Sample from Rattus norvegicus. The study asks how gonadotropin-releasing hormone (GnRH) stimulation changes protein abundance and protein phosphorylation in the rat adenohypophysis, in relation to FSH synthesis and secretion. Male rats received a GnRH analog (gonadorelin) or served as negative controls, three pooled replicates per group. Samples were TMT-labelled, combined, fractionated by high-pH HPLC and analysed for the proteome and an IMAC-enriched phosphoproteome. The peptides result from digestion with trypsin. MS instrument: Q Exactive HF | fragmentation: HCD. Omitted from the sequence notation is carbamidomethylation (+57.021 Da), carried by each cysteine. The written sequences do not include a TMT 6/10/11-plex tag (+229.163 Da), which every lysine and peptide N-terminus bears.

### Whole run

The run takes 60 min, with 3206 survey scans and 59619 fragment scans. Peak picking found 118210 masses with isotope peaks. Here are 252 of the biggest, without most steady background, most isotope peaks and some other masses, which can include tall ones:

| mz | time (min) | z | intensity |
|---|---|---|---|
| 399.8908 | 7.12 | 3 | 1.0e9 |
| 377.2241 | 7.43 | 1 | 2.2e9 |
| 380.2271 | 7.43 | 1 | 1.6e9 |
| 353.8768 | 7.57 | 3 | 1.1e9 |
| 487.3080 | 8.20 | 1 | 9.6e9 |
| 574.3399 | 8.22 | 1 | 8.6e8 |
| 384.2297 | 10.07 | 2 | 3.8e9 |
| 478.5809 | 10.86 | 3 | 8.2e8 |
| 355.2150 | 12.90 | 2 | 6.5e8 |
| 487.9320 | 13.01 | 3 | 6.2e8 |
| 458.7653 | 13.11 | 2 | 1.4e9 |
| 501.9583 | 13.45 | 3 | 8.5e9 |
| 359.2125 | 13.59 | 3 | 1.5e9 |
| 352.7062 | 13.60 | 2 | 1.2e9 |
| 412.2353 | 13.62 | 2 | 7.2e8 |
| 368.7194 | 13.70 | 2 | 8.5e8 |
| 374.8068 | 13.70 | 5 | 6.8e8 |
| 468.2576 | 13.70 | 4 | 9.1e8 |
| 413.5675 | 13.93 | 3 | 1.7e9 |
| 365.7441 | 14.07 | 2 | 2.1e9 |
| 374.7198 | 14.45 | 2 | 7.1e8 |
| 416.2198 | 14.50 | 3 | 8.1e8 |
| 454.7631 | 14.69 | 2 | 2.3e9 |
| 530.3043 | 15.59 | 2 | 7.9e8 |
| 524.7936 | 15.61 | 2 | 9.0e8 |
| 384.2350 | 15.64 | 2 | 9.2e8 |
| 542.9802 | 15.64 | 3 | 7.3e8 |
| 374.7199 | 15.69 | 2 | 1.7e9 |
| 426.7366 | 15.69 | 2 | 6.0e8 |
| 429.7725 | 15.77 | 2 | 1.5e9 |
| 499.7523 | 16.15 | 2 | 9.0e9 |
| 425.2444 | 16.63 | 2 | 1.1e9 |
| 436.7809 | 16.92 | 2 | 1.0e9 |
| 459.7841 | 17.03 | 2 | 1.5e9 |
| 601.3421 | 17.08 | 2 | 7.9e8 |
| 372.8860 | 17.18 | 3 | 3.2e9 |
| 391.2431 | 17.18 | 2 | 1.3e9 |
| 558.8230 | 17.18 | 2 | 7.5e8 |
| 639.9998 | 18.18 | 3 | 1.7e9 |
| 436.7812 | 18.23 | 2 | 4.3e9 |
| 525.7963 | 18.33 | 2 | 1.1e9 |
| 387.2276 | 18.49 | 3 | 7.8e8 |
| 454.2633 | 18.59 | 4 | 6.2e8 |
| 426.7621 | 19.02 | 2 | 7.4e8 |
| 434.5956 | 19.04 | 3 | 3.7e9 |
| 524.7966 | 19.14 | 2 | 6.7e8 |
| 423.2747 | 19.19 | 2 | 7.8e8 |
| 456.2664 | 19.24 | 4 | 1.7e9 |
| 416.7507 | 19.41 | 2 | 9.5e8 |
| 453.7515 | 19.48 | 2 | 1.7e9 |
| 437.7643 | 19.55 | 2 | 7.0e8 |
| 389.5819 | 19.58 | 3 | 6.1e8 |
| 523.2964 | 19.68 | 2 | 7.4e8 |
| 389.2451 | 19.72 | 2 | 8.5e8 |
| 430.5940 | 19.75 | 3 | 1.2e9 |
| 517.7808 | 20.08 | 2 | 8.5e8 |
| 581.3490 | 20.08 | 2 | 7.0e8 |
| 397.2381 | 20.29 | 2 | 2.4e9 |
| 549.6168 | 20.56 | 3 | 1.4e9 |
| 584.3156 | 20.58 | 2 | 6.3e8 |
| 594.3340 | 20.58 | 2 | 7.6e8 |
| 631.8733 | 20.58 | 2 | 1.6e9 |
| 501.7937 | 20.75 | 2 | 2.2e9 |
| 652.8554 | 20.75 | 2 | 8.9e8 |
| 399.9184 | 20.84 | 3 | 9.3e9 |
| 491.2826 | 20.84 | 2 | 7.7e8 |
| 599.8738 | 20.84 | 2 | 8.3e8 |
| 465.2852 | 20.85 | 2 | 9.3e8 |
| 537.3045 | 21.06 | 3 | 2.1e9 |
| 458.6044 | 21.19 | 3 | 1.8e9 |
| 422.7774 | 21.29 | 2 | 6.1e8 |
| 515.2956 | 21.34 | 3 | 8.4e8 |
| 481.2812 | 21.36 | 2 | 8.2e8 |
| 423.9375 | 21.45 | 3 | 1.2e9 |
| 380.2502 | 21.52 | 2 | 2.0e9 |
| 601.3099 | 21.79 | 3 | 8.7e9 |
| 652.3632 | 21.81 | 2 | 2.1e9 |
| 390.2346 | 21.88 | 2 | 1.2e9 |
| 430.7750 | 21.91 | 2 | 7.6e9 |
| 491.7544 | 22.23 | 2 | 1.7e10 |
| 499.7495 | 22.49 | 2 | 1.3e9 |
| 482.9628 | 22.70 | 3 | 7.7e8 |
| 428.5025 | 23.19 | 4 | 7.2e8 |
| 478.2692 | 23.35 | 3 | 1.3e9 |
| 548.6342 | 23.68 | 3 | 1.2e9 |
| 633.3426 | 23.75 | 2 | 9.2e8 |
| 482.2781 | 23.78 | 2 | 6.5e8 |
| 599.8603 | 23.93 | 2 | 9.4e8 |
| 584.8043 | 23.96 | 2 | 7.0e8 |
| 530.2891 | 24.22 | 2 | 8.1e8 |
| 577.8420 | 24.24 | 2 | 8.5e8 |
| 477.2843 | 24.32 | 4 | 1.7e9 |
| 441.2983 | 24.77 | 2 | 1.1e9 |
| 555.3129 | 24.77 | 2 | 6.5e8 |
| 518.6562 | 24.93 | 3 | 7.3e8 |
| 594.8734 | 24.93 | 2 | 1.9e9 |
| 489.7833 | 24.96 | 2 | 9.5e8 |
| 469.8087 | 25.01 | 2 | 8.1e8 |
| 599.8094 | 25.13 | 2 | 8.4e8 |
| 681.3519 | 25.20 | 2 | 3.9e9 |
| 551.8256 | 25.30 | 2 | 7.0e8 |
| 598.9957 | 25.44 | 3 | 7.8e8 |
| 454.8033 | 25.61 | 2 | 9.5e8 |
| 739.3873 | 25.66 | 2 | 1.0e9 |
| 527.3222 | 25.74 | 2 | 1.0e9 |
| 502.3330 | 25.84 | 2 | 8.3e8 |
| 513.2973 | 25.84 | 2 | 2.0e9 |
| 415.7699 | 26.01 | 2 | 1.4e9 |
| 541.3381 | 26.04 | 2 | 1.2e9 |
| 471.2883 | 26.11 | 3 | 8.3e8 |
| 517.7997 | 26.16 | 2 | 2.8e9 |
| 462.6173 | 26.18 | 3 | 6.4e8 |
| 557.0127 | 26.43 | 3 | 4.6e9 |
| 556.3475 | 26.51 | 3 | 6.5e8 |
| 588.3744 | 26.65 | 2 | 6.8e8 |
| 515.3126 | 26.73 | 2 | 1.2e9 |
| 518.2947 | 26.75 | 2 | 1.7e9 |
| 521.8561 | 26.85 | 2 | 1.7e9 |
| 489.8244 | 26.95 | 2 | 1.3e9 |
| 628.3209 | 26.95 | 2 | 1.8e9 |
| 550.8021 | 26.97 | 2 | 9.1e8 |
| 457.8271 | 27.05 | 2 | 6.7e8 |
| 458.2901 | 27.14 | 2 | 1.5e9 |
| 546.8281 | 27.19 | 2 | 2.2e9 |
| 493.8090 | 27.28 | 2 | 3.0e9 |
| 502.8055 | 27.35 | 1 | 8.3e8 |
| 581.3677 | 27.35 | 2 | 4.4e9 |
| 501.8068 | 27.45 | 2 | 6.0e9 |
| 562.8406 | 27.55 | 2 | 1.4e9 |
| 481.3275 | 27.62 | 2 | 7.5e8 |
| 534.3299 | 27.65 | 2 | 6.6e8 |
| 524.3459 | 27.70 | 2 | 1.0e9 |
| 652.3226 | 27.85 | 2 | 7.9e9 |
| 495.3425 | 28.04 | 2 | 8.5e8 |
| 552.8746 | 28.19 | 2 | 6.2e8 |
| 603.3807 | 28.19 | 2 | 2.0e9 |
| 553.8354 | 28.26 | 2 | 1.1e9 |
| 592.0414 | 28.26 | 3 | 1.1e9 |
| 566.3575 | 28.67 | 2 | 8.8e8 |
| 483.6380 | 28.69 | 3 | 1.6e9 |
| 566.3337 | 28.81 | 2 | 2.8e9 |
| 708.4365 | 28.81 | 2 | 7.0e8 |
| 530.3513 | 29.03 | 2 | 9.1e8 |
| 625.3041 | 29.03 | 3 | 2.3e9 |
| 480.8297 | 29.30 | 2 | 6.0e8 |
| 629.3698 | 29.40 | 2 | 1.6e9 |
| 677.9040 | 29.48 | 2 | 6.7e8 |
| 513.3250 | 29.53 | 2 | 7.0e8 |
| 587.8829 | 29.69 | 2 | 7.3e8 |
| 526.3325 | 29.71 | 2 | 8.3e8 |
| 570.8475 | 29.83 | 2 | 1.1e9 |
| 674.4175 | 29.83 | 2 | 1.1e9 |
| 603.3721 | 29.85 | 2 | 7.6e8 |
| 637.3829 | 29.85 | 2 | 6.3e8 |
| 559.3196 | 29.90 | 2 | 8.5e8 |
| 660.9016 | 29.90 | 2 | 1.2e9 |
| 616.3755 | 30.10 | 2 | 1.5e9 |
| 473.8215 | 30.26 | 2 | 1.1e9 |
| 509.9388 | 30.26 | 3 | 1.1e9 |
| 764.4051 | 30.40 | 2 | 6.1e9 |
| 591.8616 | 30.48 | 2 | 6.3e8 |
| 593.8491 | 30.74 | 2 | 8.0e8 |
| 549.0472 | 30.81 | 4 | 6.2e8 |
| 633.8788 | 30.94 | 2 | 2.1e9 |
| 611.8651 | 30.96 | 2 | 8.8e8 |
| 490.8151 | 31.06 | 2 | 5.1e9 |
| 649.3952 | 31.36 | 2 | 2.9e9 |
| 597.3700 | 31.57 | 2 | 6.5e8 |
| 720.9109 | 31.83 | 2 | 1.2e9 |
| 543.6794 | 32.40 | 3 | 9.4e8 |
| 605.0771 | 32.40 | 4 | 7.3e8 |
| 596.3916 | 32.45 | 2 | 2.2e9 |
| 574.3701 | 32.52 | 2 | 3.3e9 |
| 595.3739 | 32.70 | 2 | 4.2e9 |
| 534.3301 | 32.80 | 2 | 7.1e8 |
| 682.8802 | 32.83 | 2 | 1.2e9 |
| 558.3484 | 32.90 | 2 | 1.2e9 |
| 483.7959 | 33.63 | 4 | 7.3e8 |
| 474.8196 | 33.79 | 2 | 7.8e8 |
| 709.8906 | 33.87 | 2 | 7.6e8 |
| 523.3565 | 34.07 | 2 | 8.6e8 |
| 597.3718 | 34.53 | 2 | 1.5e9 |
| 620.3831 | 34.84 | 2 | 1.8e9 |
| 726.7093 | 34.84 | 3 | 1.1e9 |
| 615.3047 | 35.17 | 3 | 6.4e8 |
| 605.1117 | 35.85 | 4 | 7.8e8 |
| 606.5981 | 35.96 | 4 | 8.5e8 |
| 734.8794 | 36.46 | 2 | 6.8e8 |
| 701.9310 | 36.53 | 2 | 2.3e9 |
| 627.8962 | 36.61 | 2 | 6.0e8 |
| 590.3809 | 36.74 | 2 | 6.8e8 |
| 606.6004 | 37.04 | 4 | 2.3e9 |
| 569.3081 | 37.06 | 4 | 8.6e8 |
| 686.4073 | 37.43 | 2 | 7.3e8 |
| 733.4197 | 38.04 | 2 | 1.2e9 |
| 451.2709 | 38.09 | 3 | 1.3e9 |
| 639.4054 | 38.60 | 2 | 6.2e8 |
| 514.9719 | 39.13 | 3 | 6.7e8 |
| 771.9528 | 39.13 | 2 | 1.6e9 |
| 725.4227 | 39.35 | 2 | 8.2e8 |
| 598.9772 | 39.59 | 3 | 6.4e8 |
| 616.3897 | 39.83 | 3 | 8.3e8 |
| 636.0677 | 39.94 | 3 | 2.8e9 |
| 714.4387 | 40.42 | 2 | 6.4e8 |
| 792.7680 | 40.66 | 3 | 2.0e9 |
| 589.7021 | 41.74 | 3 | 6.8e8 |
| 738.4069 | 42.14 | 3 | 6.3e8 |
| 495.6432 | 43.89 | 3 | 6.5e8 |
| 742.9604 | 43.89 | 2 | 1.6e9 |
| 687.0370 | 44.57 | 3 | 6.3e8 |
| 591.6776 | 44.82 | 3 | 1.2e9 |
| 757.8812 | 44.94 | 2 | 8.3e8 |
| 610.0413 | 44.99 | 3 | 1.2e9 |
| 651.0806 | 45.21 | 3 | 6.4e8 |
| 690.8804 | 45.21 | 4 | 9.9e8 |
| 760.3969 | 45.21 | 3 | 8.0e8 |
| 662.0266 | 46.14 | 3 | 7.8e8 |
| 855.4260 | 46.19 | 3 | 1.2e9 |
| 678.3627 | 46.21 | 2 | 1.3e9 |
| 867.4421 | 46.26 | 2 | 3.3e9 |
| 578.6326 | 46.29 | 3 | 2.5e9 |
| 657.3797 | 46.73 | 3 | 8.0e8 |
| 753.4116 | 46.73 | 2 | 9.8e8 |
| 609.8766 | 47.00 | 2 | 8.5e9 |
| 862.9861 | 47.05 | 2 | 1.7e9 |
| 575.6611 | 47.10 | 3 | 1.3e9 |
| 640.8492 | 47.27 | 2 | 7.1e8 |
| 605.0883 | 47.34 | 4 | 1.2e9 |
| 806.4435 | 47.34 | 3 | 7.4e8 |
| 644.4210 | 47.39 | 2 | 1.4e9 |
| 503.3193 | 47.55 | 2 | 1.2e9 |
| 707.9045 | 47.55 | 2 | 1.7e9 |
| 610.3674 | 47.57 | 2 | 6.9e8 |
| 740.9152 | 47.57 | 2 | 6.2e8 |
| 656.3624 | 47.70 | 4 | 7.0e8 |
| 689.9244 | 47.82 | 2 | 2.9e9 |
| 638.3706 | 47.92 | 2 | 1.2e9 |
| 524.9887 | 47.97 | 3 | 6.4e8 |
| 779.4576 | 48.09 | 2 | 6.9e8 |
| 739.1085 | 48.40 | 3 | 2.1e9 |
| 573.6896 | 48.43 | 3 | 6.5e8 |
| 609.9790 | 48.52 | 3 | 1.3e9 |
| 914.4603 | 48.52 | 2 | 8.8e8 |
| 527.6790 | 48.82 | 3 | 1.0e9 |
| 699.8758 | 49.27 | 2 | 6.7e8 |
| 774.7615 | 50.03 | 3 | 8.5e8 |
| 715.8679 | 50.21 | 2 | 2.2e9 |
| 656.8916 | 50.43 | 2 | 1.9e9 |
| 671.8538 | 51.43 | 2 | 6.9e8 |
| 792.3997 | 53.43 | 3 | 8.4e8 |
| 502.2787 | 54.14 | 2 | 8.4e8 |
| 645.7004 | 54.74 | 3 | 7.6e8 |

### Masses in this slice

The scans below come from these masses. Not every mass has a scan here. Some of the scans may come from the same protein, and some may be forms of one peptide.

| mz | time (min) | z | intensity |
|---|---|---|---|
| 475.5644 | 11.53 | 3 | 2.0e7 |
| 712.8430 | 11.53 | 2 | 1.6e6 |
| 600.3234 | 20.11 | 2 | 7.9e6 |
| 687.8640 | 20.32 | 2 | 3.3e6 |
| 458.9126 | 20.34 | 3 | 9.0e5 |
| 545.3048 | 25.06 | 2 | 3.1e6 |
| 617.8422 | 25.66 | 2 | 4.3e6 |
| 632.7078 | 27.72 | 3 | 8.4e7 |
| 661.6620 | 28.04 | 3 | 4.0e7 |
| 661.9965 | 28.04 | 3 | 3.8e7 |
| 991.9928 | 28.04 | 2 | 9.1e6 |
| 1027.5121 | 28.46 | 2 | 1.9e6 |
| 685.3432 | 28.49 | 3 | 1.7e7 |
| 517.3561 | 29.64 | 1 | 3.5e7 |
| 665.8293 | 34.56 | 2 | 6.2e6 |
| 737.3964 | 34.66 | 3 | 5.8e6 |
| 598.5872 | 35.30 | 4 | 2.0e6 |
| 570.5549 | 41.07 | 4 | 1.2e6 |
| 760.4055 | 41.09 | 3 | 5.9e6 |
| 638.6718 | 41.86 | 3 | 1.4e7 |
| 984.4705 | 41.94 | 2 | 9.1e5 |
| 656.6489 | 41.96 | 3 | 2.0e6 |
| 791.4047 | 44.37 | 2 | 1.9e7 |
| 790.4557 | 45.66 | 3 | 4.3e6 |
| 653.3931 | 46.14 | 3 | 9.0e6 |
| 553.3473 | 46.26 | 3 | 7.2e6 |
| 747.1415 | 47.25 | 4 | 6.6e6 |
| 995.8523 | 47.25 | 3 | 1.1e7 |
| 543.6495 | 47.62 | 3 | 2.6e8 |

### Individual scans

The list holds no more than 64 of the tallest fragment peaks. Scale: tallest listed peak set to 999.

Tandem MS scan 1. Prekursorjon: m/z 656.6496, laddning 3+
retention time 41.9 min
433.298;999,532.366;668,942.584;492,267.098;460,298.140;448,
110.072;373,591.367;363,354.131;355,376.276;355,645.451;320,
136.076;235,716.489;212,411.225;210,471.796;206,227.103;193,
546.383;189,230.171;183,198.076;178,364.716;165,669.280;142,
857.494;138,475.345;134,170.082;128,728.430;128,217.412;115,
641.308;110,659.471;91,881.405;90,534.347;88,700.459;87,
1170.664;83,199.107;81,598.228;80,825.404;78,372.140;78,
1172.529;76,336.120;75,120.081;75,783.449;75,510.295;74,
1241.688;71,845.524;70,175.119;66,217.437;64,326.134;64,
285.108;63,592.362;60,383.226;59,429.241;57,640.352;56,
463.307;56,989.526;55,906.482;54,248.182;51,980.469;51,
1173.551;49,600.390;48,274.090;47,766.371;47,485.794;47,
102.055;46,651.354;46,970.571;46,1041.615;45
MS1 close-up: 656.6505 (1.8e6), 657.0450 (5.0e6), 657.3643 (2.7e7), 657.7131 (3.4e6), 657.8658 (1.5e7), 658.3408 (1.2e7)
Putative peptide: YM[Oxidation]EVGYVDDTEFVR
ID confidence: probable, 90%
Labelled peaks: 102.055 (immonium E), 120.081 (immonium F), 136.076 (immonium Y), 175.119 (y1), 230.171 (cleaved tag), 641.308 (a3), 651.354 (y5), 766.371 (y6), 825.404 (b5), 881.405 (y7), 980.469 (y8)
Likely interfering peptide: VGTLEQLAEAHGASK [z=3] - 376.276 (y1), 463.307 (y2), 534.347 (y3), 591.367 (y4), 600.390 (b4), 728.430 (y5), 857.494 (b6), 1041.615 (b8), 1170.664 (b9)

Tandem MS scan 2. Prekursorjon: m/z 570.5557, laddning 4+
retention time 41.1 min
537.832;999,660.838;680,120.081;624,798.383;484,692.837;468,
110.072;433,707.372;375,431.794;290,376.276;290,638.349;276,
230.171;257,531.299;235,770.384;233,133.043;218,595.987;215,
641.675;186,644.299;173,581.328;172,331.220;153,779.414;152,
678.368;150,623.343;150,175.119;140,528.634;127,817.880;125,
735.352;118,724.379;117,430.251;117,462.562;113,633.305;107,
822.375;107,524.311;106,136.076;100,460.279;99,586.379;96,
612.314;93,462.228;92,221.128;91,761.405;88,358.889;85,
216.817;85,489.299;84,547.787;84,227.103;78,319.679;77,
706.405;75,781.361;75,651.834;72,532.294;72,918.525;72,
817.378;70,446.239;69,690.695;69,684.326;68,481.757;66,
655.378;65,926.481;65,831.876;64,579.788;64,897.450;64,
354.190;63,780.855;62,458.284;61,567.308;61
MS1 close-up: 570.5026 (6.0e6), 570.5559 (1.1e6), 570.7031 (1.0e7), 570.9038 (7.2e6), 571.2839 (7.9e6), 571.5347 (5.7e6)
Putative peptide: VMYLGNEETLGHGAAMK
ID confidence: probable, 90%
Labelled peaks: 110.072 (immonium H), 136.076 (immonium Y), 230.171 (cleaved tag), 376.276 (y1), 460.279 (b2), 623.343 (b3), 706.405 (y5), 735.352 (y12-NH3^2)
Likely interfering peptide: FFGGCVPEM[Oxidation]VLTHDDRR [z=4] - 175.119 (y1), 331.220 (y2), 524.311 (b2), 581.328 (b3), 638.349 (b4), 798.383 (b5), 897.450 (b6)

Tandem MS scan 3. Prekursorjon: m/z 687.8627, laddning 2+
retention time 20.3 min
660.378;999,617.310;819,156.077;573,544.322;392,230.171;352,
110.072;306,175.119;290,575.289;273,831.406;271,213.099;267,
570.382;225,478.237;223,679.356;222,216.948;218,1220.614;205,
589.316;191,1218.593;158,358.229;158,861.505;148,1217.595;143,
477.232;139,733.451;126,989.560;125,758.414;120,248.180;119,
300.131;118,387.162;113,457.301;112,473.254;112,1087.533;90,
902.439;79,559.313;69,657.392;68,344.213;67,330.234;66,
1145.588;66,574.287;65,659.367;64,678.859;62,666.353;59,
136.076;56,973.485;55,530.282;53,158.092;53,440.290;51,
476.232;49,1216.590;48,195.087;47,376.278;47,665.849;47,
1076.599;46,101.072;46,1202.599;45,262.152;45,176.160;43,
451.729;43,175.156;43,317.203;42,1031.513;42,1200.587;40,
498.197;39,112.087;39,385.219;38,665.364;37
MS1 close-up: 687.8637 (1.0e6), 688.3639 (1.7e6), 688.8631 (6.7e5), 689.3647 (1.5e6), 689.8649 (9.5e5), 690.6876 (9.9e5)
Putative peptide: NGTDVDAANLR
ID confidence: secure, 99%
Labelled peaks: 112.087 (immonium R-NH3), 158.092 (y1-NH3), 175.119 (y1), 230.171 (cleaved tag), 344.213 (b1), 385.219 (y3-NH3), 544.322 (y5), 589.316 (a4), 617.310 (b4), 678.859 (p-H2O^2), 679.356 (p-NH3^2), 758.414 (y7), 831.406 (b6), 902.439 (b7), 973.485 (b8), 1031.513 (y10), 1087.533 (b9)

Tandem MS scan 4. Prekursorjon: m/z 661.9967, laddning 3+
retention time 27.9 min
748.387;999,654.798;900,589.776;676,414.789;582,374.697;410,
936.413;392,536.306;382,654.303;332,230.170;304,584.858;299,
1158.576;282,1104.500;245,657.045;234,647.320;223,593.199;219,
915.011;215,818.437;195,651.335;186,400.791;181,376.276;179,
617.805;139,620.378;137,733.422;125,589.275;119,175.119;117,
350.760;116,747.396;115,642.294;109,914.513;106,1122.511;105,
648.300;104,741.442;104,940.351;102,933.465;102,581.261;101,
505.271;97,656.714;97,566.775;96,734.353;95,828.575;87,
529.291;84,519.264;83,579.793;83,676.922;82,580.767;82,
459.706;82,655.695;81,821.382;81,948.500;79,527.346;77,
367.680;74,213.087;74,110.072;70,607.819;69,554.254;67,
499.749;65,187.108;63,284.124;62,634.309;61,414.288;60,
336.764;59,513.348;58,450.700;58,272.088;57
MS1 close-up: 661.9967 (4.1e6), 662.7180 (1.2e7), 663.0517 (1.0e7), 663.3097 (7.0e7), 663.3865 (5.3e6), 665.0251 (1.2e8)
Putative peptide: DSSQSSDVSLPDCK as its M+1 isotope
ID confidence: probable, 90%
Labelled peaks: 230.170 (cleaved tag), 374.697 (y4^2), 376.276 (y1), 519.264 (b3), 536.306 (y2), 634.309 (y3-NH3), 647.320 (b4), 651.335 (y3), 734.353 (b5), 748.387 (y4), 821.382 (b6), 936.413 (b7), 948.500 (y6), 1104.500 (b9-H2O), 1122.511 (b9)

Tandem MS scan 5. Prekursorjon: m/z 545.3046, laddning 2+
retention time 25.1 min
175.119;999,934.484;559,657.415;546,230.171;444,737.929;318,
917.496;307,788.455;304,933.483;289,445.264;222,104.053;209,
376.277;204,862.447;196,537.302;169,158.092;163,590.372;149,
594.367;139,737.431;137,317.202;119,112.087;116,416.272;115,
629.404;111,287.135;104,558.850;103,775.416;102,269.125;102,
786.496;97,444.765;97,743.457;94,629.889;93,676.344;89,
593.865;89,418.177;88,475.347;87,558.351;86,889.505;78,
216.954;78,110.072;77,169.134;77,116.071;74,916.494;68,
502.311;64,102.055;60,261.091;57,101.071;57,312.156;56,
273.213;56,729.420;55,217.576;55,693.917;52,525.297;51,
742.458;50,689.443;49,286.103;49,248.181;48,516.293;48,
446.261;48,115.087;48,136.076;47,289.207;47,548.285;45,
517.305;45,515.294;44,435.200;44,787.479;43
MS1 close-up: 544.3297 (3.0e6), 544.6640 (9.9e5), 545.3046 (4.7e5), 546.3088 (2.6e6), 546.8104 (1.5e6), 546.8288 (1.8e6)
Putative peptide: none found

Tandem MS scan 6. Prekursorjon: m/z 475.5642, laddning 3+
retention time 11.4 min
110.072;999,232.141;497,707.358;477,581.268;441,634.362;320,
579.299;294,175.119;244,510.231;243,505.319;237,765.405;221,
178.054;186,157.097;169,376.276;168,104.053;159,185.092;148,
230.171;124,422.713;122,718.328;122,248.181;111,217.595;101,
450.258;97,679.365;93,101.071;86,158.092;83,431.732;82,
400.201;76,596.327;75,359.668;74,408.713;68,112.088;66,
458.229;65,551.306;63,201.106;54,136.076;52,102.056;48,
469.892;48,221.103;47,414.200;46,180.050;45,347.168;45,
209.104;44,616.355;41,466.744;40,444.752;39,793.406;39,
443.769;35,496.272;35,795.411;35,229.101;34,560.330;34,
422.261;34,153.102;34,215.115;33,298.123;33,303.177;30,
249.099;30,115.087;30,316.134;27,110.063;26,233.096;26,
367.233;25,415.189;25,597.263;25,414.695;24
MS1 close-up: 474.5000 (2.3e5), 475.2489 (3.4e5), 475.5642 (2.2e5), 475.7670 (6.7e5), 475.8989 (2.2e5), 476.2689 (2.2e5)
Putative peptide: GYEQHAYDGR
ID confidence: secure, 99%
Labelled peaks: 101.071 (immonium Q), 102.056 (immonium E), 110.072 (immonium H), 112.088 (immonium R-NH3), 136.076 (immonium Y), 158.092 (y1-NH3), 175.119 (y1), 209.104 (internal HA), 215.115 (y2-NH3), 230.171 (cleaved tag), 232.141 (y2), 347.168 (y3), 359.668 (y6^2), 414.200 (b5-NH3^2), 414.695 (y7-H2O^2), 422.261 (a2), 422.713 (b5^2), 450.258 (b2), 458.229 (b6^2), 469.892 (p-NH3^3), 510.231 (y4), 551.306 (a3), 579.299 (b3), 581.268 (y5), 679.365 (a4), 707.358 (b4), 718.328 (y6)

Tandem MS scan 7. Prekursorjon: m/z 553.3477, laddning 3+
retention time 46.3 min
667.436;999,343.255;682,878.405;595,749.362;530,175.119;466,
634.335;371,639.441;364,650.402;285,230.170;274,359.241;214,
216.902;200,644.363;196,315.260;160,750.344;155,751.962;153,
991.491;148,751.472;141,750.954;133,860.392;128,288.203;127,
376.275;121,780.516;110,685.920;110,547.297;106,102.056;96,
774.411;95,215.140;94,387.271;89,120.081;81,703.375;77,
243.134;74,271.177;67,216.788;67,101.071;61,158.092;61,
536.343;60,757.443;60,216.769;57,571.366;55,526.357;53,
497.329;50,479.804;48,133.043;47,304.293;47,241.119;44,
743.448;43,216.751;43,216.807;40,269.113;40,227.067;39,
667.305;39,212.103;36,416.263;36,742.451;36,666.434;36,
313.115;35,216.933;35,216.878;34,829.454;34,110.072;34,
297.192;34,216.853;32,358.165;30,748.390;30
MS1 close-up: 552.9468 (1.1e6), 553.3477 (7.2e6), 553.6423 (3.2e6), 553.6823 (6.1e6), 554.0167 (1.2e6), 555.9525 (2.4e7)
Putative peptide: LKEELIDAIR
ID confidence: favoured, 75%
Labelled peaks: 102.056 (immonium E), 158.092 (y1-NH3), 175.119 (y1), 230.170 (cleaved tag), 271.177 (y2-NH3), 288.203 (y2), 315.260 (a1), 343.255 (b1), 359.241 (y3), 479.804 (b4^2), 536.343 (b5^2), 650.402 (b7^2), 685.920 (b8^2)

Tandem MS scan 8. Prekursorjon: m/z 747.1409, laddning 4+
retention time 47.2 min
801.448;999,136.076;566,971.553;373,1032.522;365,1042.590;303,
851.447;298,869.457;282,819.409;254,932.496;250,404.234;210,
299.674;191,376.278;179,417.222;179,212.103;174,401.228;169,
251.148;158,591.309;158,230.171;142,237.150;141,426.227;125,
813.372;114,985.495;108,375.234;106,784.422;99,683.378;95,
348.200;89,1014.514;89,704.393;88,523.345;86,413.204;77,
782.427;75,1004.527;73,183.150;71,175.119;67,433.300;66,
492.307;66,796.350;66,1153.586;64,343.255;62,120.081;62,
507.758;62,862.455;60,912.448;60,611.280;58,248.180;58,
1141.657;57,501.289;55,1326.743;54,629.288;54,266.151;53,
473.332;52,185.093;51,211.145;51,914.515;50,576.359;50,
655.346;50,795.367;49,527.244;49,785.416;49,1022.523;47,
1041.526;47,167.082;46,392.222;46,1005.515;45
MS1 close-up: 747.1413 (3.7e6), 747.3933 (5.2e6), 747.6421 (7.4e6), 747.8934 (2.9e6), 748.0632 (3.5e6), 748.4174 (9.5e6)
Putative peptide: SSPPPSSYPSVENTGGAVAGLPLTDLSR
ID confidence: secure, 99%
Labelled peaks: 136.076 (immonium Y), 167.082 (internal SP-H2O), 175.119 (y1), 183.150 (internal LP-CO), 185.093 (internal SP), 211.145 (internal LP), 230.171 (cleaved tag), 375.234 (y3), 392.222 (y7-H2O^2), 401.228 (y7^2), 404.234 (b2), 413.204 (internal PSVE), 501.289 (b3), 527.244 (internal PSVEN), 591.309 (y5), 704.393 (y6), 782.427 (b6), 784.422 (y7-NH3), 801.448 (y7), 851.447 (b7-H2O), 869.457 (b7), 971.553 (y9), 1004.527 (a8), 1014.514 (b8-H2O), 1032.522 (b8), 1042.590 (y10), 1141.657 (y11), 1326.743 (y14)

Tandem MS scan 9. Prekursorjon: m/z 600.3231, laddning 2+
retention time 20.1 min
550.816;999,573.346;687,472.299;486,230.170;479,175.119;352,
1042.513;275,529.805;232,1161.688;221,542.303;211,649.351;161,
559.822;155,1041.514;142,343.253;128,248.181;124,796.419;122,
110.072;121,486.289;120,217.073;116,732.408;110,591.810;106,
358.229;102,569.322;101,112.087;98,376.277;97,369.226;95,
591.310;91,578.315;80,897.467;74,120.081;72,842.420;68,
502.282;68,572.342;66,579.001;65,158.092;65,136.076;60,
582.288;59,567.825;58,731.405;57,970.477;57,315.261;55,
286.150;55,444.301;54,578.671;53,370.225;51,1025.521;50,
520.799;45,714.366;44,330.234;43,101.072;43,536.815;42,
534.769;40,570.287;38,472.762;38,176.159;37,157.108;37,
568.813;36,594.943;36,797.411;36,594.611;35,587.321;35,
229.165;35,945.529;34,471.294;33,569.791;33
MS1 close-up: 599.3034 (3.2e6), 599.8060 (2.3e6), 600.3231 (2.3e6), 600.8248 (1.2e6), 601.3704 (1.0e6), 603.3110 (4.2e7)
Putative peptide: QQYFTQR
ID confidence: secure, 99%
Labelled peaks: 101.072 (immonium Q), 112.087 (immonium R-NH3), 120.081 (immonium F), 136.076 (immonium Y), 157.108 (y1-H2O), 158.092 (y1-NH3), 175.119 (y1), 230.170 (cleaved tag), 286.150 (y2-NH3), 330.234 (a1), 358.229 (b1), 486.289 (b2), 591.810 (p-NH3^2), 649.351 (b3), 796.419 (b4), 842.420 (y6), 897.467 (b5), 1025.521 (b6)

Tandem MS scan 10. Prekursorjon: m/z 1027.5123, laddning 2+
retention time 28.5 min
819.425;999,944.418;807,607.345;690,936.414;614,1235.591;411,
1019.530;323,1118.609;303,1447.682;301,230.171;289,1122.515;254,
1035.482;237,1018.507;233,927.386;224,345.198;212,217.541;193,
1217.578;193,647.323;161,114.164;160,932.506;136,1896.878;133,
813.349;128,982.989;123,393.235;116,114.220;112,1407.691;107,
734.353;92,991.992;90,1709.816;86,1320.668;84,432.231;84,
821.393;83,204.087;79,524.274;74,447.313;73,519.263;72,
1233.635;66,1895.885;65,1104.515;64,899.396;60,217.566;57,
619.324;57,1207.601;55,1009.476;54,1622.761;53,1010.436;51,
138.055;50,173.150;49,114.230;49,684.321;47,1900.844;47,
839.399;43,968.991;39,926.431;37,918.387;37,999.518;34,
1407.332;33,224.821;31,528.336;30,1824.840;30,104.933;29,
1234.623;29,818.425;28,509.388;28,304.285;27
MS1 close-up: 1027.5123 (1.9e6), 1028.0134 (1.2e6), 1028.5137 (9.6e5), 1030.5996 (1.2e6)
Putative peptide: DSSQSSDVSLPDCKA
ID confidence: secure, 99%
Labelled peaks: 230.171 (cleaved tag), 345.198 (b1), 432.231 (b2), 447.313 (y2), 519.263 (b3), 607.345 (y3), 619.324 (a4), 647.323 (b4), 734.353 (b5), 819.425 (y5), 821.393 (b6), 932.506 (y6), 936.414 (b7), 982.989 (b14^2), 1018.507 (p-H2O^2), 1019.530 (y7), 1035.482 (b8), 1104.515 (b9-H2O), 1118.609 (y8), 1122.515 (b9), 1207.601 (a10), 1217.578 (b10-H2O), 1233.635 (y9), 1235.591 (b10), 1320.668 (y10), 1407.691 (y11), 1447.682 (b12), 1709.816 (y14)

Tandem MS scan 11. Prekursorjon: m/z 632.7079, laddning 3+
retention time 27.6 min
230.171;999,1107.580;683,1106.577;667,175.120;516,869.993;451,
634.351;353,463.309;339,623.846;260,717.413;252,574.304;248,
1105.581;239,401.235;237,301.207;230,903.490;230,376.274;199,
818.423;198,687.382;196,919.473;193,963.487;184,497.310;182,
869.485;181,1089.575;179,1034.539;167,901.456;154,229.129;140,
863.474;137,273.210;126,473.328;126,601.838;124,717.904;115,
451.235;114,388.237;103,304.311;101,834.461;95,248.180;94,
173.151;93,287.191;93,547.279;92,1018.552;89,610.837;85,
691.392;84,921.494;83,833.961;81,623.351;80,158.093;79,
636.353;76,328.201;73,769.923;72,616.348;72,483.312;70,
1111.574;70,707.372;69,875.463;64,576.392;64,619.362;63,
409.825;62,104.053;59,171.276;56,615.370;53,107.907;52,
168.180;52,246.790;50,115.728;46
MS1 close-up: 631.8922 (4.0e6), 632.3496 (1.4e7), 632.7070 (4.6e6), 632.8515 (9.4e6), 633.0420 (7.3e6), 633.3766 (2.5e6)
Putative peptide: GTFTKPVEDSK
ID confidence: probable, 90%
Labelled peaks: 230.171 (cleaved tag), 287.191 (b1), 376.274 (y1), 388.237 (b2), 463.309 (y2), 497.310 (b5^2), 636.353 (b4), 707.372 (y4), 717.413 (b9^2), 903.490 (y6)

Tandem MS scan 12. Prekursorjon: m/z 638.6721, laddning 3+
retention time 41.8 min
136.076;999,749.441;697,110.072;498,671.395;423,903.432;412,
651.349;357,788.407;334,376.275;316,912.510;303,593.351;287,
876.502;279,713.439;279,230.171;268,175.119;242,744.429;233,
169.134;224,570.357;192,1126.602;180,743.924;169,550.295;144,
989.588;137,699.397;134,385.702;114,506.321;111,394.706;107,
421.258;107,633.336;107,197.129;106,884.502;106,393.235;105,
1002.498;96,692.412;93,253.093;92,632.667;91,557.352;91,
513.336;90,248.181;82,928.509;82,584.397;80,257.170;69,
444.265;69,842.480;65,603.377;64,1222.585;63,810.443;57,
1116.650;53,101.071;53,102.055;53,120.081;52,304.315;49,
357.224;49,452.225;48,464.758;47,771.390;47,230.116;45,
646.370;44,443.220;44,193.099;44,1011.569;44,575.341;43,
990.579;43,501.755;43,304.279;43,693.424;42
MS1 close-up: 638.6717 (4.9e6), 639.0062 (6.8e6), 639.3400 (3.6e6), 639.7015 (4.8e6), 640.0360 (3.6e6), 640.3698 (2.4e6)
Putative peptide: YISVGYVDHTEFVR
ID confidence: secure, 99%
Labelled peaks: 102.055 (immonium E), 110.072 (immonium H), 120.081 (immonium F), 136.076 (immonium Y), 175.119 (y1), 230.171 (cleaved tag), 253.093 (internal DH), 385.702 (y6-H2O^2), 393.235 (b1), 394.706 (y6^2), 421.258 (y3), 443.220 (y7-H2O^2), 452.225 (y7^2), 501.755 (y8^2), 506.321 (b2), 550.295 (y4), 575.341 (b3-H2O), 593.351 (b3), 632.667 (p-H2O^3), 633.336 (y5-H2O), 651.349 (y5), 692.412 (b4), 749.441 (b5), 771.390 (y6-NH3), 788.407 (y6), 903.432 (y7), 912.510 (b6), 1002.498 (y8), 1011.569 (b7), 1126.602 (b8), 1222.585 (y10)

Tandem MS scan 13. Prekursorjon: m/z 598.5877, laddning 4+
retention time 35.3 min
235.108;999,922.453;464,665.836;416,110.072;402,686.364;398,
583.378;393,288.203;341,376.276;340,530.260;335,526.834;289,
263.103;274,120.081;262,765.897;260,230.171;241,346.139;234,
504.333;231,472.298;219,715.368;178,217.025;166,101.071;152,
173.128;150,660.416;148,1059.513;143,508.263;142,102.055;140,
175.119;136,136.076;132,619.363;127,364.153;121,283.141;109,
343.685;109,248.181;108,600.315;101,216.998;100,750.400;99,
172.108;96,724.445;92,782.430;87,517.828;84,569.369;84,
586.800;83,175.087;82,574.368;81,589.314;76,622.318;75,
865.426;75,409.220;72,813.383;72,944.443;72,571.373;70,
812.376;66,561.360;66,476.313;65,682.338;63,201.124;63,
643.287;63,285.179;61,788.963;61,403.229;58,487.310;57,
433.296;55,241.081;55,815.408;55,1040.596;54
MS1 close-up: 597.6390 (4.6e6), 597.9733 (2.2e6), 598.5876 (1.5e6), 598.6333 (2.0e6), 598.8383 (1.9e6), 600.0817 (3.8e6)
Putative peptide: KHQVTLPGQEEPWDIR
ID confidence: secure, 99%
Labelled peaks: 101.071 (immonium Q), 102.055 (immonium E), 110.072 (immonium H), 175.119 (y1), 230.171 (cleaved tag), 283.141 (internal PGQ), 288.203 (y2), 343.685 (y5^2), 403.229 (y3), 476.313 (b4^2), 517.828 (b5-H2O^2), 526.834 (b5^2), 574.368 (b6-H2O^2), 583.378 (b6^2), 589.314 (y4), 660.416 (b8^2), 686.364 (y5), 724.445 (b9^2), 788.963 (b10^2), 815.408 (y6), 944.443 (y7)

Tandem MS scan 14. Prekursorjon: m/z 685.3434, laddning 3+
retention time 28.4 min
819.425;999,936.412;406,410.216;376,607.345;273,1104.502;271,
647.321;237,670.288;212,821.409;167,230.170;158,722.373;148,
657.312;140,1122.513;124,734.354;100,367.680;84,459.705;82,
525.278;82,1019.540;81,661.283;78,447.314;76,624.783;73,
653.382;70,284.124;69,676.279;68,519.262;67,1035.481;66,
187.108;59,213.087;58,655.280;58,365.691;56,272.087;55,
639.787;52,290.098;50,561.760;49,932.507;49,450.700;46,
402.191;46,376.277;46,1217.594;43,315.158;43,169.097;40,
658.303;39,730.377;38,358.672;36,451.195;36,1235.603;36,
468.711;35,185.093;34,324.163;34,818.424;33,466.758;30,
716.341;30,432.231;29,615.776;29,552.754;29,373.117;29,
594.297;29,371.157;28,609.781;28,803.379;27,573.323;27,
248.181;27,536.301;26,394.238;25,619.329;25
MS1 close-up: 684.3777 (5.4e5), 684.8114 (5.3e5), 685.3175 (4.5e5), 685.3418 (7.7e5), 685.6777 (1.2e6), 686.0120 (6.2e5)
The same neutral mass as scan 10, in a different charge state and at about the same time. The peaks in common include that scan's b8, b9, b10, y2, y3, y5, y6 and y7.
Putative peptide: DSSQSSDVSLPDCKA
ID confidence: secure, 99%
Labelled peaks: 169.097 (internal VS-H2O), 185.093 (internal PD-CO), 187.108 (internal VS), 213.087 (internal PD), 230.170 (cleaved tag), 272.087 (internal SSD-H2O), 290.098 (internal SSD), 373.117 (internal PDC), 410.216 (y5^2), 432.231 (b2), 447.314 (y2), 466.758 (y6^2), 519.262 (b3), 607.345 (y3), 619.329 (a4), 647.321 (b4), 716.341 (b5-H2O), 722.373 (y4), 730.377 (internal PDCK), 734.354 (b5), 803.379 (b6-H2O), 819.425 (y5), 932.507 (y6), 936.412 (b7), 1019.540 (y7), 1035.481 (b8), 1104.502 (b9-H2O), 1122.513 (b9), 1217.594 (b10-H2O), 1235.603 (b10)

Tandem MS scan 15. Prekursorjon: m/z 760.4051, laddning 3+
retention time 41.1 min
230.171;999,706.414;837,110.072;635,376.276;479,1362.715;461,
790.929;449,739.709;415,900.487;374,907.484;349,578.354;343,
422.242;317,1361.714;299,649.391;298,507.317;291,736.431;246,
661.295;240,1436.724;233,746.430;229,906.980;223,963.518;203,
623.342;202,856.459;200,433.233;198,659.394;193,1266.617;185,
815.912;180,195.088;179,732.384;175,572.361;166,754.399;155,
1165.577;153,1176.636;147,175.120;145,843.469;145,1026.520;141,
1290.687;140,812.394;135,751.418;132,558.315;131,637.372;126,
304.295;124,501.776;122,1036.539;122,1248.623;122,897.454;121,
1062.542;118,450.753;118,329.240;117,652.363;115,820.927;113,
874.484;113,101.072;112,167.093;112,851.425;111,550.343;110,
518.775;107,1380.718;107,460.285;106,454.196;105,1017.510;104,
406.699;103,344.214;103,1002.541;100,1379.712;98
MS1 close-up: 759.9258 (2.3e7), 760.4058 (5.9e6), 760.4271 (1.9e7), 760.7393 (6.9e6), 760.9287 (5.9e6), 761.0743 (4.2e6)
The same neutral mass as scan 2, at another charge and at about the same time. The peaks in common include scan 2's b2, b3, y1 and y5.
Putative peptide: VMYLGNEETLGHGAAMK
ID confidence: secure, 99%
Labelled peaks: 110.072 (immonium H), 167.093 (internal GH-CO), 195.088 (internal GH), 230.171 (cleaved tag), 329.240 (b1), 376.276 (y1), 422.242 (y6^2), 450.753 (y7^2), 460.285 (b2), 507.317 (y2), 578.354 (y3), 623.342 (b3), 649.391 (y4), 706.414 (y5), 736.431 (b4), 754.399 (p-H2O^3), 815.912 (b13^2), 843.469 (y6), 851.425 (b14^2), 900.487 (y7), 907.484 (b6), 1036.539 (b7), 1165.577 (b8), 1248.623 (b9-H2O), 1266.617 (b9), 1361.714 (b10-H2O), 1362.715 (b10-H2O isotope), 1379.712 (b10), 1380.718 (b10 isotope), 1436.724 (b11)

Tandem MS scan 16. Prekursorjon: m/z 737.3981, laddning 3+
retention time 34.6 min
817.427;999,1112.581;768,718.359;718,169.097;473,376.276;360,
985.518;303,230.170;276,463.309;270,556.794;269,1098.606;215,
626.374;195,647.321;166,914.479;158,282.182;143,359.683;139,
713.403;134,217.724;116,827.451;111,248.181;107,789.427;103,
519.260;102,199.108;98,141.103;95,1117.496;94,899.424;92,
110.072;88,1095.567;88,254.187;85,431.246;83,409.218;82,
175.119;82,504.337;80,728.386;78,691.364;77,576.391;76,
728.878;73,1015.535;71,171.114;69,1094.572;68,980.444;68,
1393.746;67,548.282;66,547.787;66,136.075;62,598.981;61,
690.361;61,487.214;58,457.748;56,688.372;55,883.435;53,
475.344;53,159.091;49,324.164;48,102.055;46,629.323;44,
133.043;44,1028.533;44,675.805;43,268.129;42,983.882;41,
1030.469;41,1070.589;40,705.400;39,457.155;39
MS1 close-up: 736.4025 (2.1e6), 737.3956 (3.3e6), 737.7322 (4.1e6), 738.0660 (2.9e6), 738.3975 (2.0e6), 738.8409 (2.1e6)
Putative peptide: SSDQAVPAIPTSNSYSK
ID confidence: secure, 99%
Labelled peaks: 136.075 (immonium Y), 141.103 (internal PA-CO), 169.097 (internal PA), 171.114 (internal AV), 199.108 (internal PT), 230.170 (cleaved tag), 282.182 (internal PAI), 376.276 (y1), 457.748 (y6^2), 463.309 (y2), 487.214 (internal PTSNS), 519.260 (b3), 547.787 (y8-H2O^2), 548.282 (y8-NH3^2), 556.794 (y8^2), 626.374 (y3), 647.321 (b4), 688.372 (y11-H2O^2), 690.361 (a5), 713.403 (y4), 718.359 (b5), 789.427 (a6), 817.427 (b6), 827.451 (y5), 914.479 (b7), 985.518 (b8), 1015.535 (y7), 1094.572 (y8-H2O), 1095.567 (y8-H2O isotope), 1098.606 (b9), 1112.581 (y8), 1393.746 (y11)

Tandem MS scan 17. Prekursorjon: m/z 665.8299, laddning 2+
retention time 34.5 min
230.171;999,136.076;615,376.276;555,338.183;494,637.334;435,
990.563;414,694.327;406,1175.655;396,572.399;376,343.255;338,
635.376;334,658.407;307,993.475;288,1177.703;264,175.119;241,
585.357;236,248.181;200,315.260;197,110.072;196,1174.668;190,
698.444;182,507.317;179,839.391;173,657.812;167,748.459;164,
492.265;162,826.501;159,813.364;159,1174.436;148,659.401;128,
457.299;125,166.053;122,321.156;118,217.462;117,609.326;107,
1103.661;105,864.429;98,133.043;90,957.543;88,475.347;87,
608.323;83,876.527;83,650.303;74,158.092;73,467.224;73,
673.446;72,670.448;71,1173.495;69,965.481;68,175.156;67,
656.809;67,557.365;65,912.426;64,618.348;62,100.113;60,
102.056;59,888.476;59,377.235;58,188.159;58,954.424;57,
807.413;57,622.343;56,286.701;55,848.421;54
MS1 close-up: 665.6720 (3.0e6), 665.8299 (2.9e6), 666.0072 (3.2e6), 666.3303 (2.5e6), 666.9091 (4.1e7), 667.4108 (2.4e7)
Putative peptide: FDSDLGEYR
ID confidence: secure, 99%
Labelled peaks: 102.056 (immonium E), 136.076 (immonium Y), 158.092 (y1-NH3), 175.119 (y1), 230.171 (cleaved tag), 321.156 (y2-NH3), 338.183 (y2), 377.235 (b1), 467.224 (y3), 492.265 (b2), 637.334 (y5), 694.327 (b4), 807.413 (b5), 839.391 (y7), 864.429 (b6), 954.424 (y8), 965.481 (a7), 993.475 (b7)
Likely interfering peptide: M[Oxidation]DGTYVCSYTPVK [z=3] - 376.276 (y1), 475.347 (y2), 572.399 (y3), 650.303 (b4), 673.446 (y4), 813.364 (b5)

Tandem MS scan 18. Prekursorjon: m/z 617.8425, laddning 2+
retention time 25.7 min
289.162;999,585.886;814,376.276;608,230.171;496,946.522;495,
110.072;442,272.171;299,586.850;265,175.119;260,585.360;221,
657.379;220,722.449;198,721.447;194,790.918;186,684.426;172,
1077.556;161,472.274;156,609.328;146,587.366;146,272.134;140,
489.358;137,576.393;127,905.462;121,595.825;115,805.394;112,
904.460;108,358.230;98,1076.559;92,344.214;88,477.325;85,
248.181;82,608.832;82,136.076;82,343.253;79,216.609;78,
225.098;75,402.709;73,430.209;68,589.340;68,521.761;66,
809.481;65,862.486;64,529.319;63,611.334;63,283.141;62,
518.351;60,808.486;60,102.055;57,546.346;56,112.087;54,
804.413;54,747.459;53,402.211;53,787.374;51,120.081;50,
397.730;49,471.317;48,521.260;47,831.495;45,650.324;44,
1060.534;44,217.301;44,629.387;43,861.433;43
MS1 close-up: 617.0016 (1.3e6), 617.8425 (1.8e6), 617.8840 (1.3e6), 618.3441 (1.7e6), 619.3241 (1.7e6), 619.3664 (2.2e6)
Putative peptide: NQIVFDNR
ID confidence: secure, 99%
Labelled peaks: 112.087 (immonium R-NH3), 120.081 (immonium F), 175.119 (y1), 230.171 (cleaved tag), 272.134 (y2-NH3), 289.162 (y2), 344.214 (b1), 472.274 (b2), 585.360 (b3), 608.832 (p-H2O^2), 609.328 (p-NH3^2), 650.324 (y5), 684.426 (b4), 831.495 (b5), 946.522 (b6)

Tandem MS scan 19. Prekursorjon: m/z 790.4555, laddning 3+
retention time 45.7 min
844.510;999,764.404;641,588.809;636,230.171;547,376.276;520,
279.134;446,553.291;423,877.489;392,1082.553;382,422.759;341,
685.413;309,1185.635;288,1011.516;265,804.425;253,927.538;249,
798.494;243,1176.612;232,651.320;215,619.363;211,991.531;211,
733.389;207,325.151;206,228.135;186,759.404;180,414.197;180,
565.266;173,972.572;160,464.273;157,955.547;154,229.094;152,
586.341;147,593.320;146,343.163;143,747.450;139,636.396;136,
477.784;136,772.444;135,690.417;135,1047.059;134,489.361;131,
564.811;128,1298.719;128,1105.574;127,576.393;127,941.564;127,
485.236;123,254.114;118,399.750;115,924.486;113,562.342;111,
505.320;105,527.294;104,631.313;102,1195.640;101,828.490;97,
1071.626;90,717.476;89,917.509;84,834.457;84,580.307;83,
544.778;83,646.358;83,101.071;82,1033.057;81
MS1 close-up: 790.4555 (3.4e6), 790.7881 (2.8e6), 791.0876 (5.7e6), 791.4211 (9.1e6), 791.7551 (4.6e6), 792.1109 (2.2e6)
Putative peptide: EVQVLESGGGLVQPGNSLK
ID confidence: secure, 99%
Labelled peaks: 101.071 (immonium Q), 228.135 (internal GGL), 230.171 (cleaved tag), 376.276 (y1), 422.759 (y6^2), 477.784 (y7-H2O^2), 489.361 (y2), 576.393 (y3), 586.341 (b3), 685.413 (b4), 747.450 (y5), 798.494 (b5), 834.457 (y15-NH3^2), 844.510 (y6), 927.538 (b6), 955.547 (y7-NH3), 972.572 (y7), 1185.635 (b10), 1298.719 (b11)

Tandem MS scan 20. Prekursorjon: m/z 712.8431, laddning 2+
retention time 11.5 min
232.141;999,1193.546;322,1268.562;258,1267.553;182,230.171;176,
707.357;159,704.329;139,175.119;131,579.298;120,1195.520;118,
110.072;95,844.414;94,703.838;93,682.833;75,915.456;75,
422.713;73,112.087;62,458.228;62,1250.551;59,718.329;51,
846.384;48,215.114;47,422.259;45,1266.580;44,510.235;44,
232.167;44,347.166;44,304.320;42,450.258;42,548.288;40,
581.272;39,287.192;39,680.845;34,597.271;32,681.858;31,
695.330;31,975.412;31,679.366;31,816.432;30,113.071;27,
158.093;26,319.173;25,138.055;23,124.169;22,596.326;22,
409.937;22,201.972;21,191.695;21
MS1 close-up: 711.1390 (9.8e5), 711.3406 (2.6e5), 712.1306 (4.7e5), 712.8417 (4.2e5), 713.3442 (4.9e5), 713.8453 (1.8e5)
The same neutral mass as scan 6, at another charge and at about the same time. Shared peaks include scan 6's b5^2, b6^2, y1, y2, y3, y4, y5 and y6.
Putative peptide: GYEQHAYDGR
ID confidence: secure, 99%
Labelled peaks: 110.072 (immonium H), 112.087 (immonium R-NH3), 158.093 (y1-NH3), 175.119 (y1), 215.114 (y2-NH3), 230.171 (cleaved tag), 232.141 (y2), 287.192 (b1), 347.166 (y3), 422.259 (a2), 422.713 (b5^2), 450.258 (b2), 458.228 (b6^2), 510.235 (y4), 579.298 (b3), 581.272 (y5), 597.271 (b8^2), 679.366 (a4), 703.838 (p-H2O^2), 704.329 (p-NH3^2), 707.357 (b4), 718.329 (y6), 844.414 (b5), 846.384 (y7), 915.456 (b6), 975.412 (y8), 1193.546 (b8), 1250.551 (b9)

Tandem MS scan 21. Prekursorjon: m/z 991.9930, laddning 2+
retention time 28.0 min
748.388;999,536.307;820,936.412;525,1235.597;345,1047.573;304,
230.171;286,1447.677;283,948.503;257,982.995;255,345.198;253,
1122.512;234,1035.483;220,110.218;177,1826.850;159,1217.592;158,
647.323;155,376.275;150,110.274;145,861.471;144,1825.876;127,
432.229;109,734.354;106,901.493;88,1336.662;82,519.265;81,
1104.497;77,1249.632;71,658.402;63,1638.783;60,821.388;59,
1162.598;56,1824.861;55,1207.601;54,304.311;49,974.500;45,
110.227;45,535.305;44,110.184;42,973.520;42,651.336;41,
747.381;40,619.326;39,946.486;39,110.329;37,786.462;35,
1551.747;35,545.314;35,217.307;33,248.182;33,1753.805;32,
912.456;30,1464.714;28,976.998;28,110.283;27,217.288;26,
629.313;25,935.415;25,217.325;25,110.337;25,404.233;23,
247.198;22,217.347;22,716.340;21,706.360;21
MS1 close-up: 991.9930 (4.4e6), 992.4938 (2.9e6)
Against scan 14, this peptide measures about 71.04 Da lighter. Recurring here: that scan's b2, b3, b4, b5, b7, b8, b9 and b10. Shifted by that mass: that scan's y2 to 376.275 (y1 here), y3 to 536.307 (y2 here), y4 to 651.336 (y3 here), y5 to 748.388 (y4 here), y6 to 861.471 (y5 here).
Putative peptide: DSSQSSDVSLPDCK
ID confidence: secure, 99%
Labelled peaks: 230.171 (cleaved tag), 345.198 (b1), 376.275 (y1), 404.233 (a2), 432.229 (b2), 519.265 (b3), 536.307 (y2), 619.326 (a4), 629.313 (b4-H2O), 647.323 (b4), 651.336 (y3), 706.360 (a5), 716.340 (b5-H2O), 734.354 (b5), 748.388 (y4), 821.388 (b6), 861.471 (y5), 936.412 (b7), 948.503 (y6), 982.995 (p-H2O^2), 1035.483 (b8), 1047.573 (y7), 1104.497 (b9-H2O), 1122.512 (b9), 1162.598 (y8), 1207.601 (a10), 1217.592 (b10-H2O), 1235.597 (b10), 1249.632 (y9), 1336.662 (y10), 1447.677 (b12), 1464.714 (y11), 1551.747 (y12), 1638.783 (y13)

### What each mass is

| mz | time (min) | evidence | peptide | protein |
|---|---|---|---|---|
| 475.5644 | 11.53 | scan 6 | GYEQHAYDGR | a variant or close relative of RT1 class I histocompatibility antigen, AA alpha chain (P16391) |
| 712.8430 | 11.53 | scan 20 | GYEQHAYDGR | a variant or close relative of RT1 class I histocompatibility antigen, AA alpha chain (P16391) |
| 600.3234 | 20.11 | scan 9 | QQYFTQR | Ube3c |
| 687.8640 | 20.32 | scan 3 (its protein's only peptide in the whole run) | NGTDVDAANLR | Casp3 (rests on one peptide) |
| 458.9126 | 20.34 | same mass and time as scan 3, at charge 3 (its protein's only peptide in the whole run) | NGTDVDAANLR | Casp3 (rests on one peptide) |
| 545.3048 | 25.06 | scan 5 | unknown | - |
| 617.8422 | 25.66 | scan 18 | NQIVFDNR | Enah |
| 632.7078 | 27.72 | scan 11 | GTFTKPVEDSK | Ndufv3 |
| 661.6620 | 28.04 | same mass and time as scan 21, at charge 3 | DSSQSSDVSLPDCK | RT1 class I histocompatibility antigen, AA alpha chain (P16391) |
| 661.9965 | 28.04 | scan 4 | DSSQSSDVSLPDCK as its M+1 isotope | RT1 class I histocompatibility antigen, AA alpha chain (P16391) |
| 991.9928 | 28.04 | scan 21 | DSSQSSDVSLPDCK | RT1 class I histocompatibility antigen, AA alpha chain (P16391) |
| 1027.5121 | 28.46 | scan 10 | DSSQSSDVSLPDCKA | RT1 class I histocompatibility antigen, AA alpha chain (P16391) |
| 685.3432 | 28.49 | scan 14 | DSSQSSDVSLPDCKA | RT1 class I histocompatibility antigen, AA alpha chain (P16391) |
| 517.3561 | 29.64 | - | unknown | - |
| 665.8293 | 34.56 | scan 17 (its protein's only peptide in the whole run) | FDSDLGEYR | MHC class II antigen (Q5UT95) (rests on one peptide) |
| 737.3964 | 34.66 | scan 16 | SSDQAVPAIPTSNSYSK | Mark2 |
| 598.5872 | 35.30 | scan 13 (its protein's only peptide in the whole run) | KHQVTLPGQEEPWDIR | Urm1 (rests on one peptide) |
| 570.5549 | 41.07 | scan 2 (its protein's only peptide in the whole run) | VMYLGNEETLGHGAAMK | B4galt4 (rests on one peptide) |
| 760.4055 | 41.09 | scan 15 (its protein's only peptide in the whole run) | VMYLGNEETLGHGAAMK | B4galt4 (rests on one peptide) |
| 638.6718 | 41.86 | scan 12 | YISVGYVDHTEFVR | a variant or close relative of RT1 class I histocompatibility antigen, AA alpha chain (P16391) |
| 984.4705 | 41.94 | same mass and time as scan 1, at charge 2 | YM[Oxidation]EVGYVDDTEFVR | a variant or close relative of RT1 class I histocompatibility antigen, AA alpha chain (P16391) |
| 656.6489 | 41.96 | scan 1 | YM[Oxidation]EVGYVDDTEFVR | a variant or close relative of RT1 class I histocompatibility antigen, AA alpha chain (P16391) |
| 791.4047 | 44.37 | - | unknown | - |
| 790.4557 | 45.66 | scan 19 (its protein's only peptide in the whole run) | EVQVLESGGGLVQPGNSLK | Ig-like domain-containing protein (A0ABK0L8V9) (rests on one peptide) |
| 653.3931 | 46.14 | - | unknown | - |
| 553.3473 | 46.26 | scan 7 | LKEELIDAIR (uncertain) | Enah, if the peptide is right |
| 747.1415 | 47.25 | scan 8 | SSPPPSSYPSVENTGGAVAGLPLTDLSR | Ndufv3 |
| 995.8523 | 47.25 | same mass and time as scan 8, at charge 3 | SSPPPSSYPSVENTGGAVAGLPLTDLSR | Ndufv3 |
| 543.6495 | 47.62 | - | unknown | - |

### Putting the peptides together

- Scans 1, 4, 6, 10, 12, 14, 20 and 21: 5 peptides of RT1 class I histocompatibility antigen, AA alpha chain (P16391) or of its close relatives.
- Scans 8 and 11: 2 peptides of NADH:ubiquinone oxidoreductase subunit V3 (Ndufv3, G3V644). These scans cover residues 80-107 and 221-231 of its 458 residues.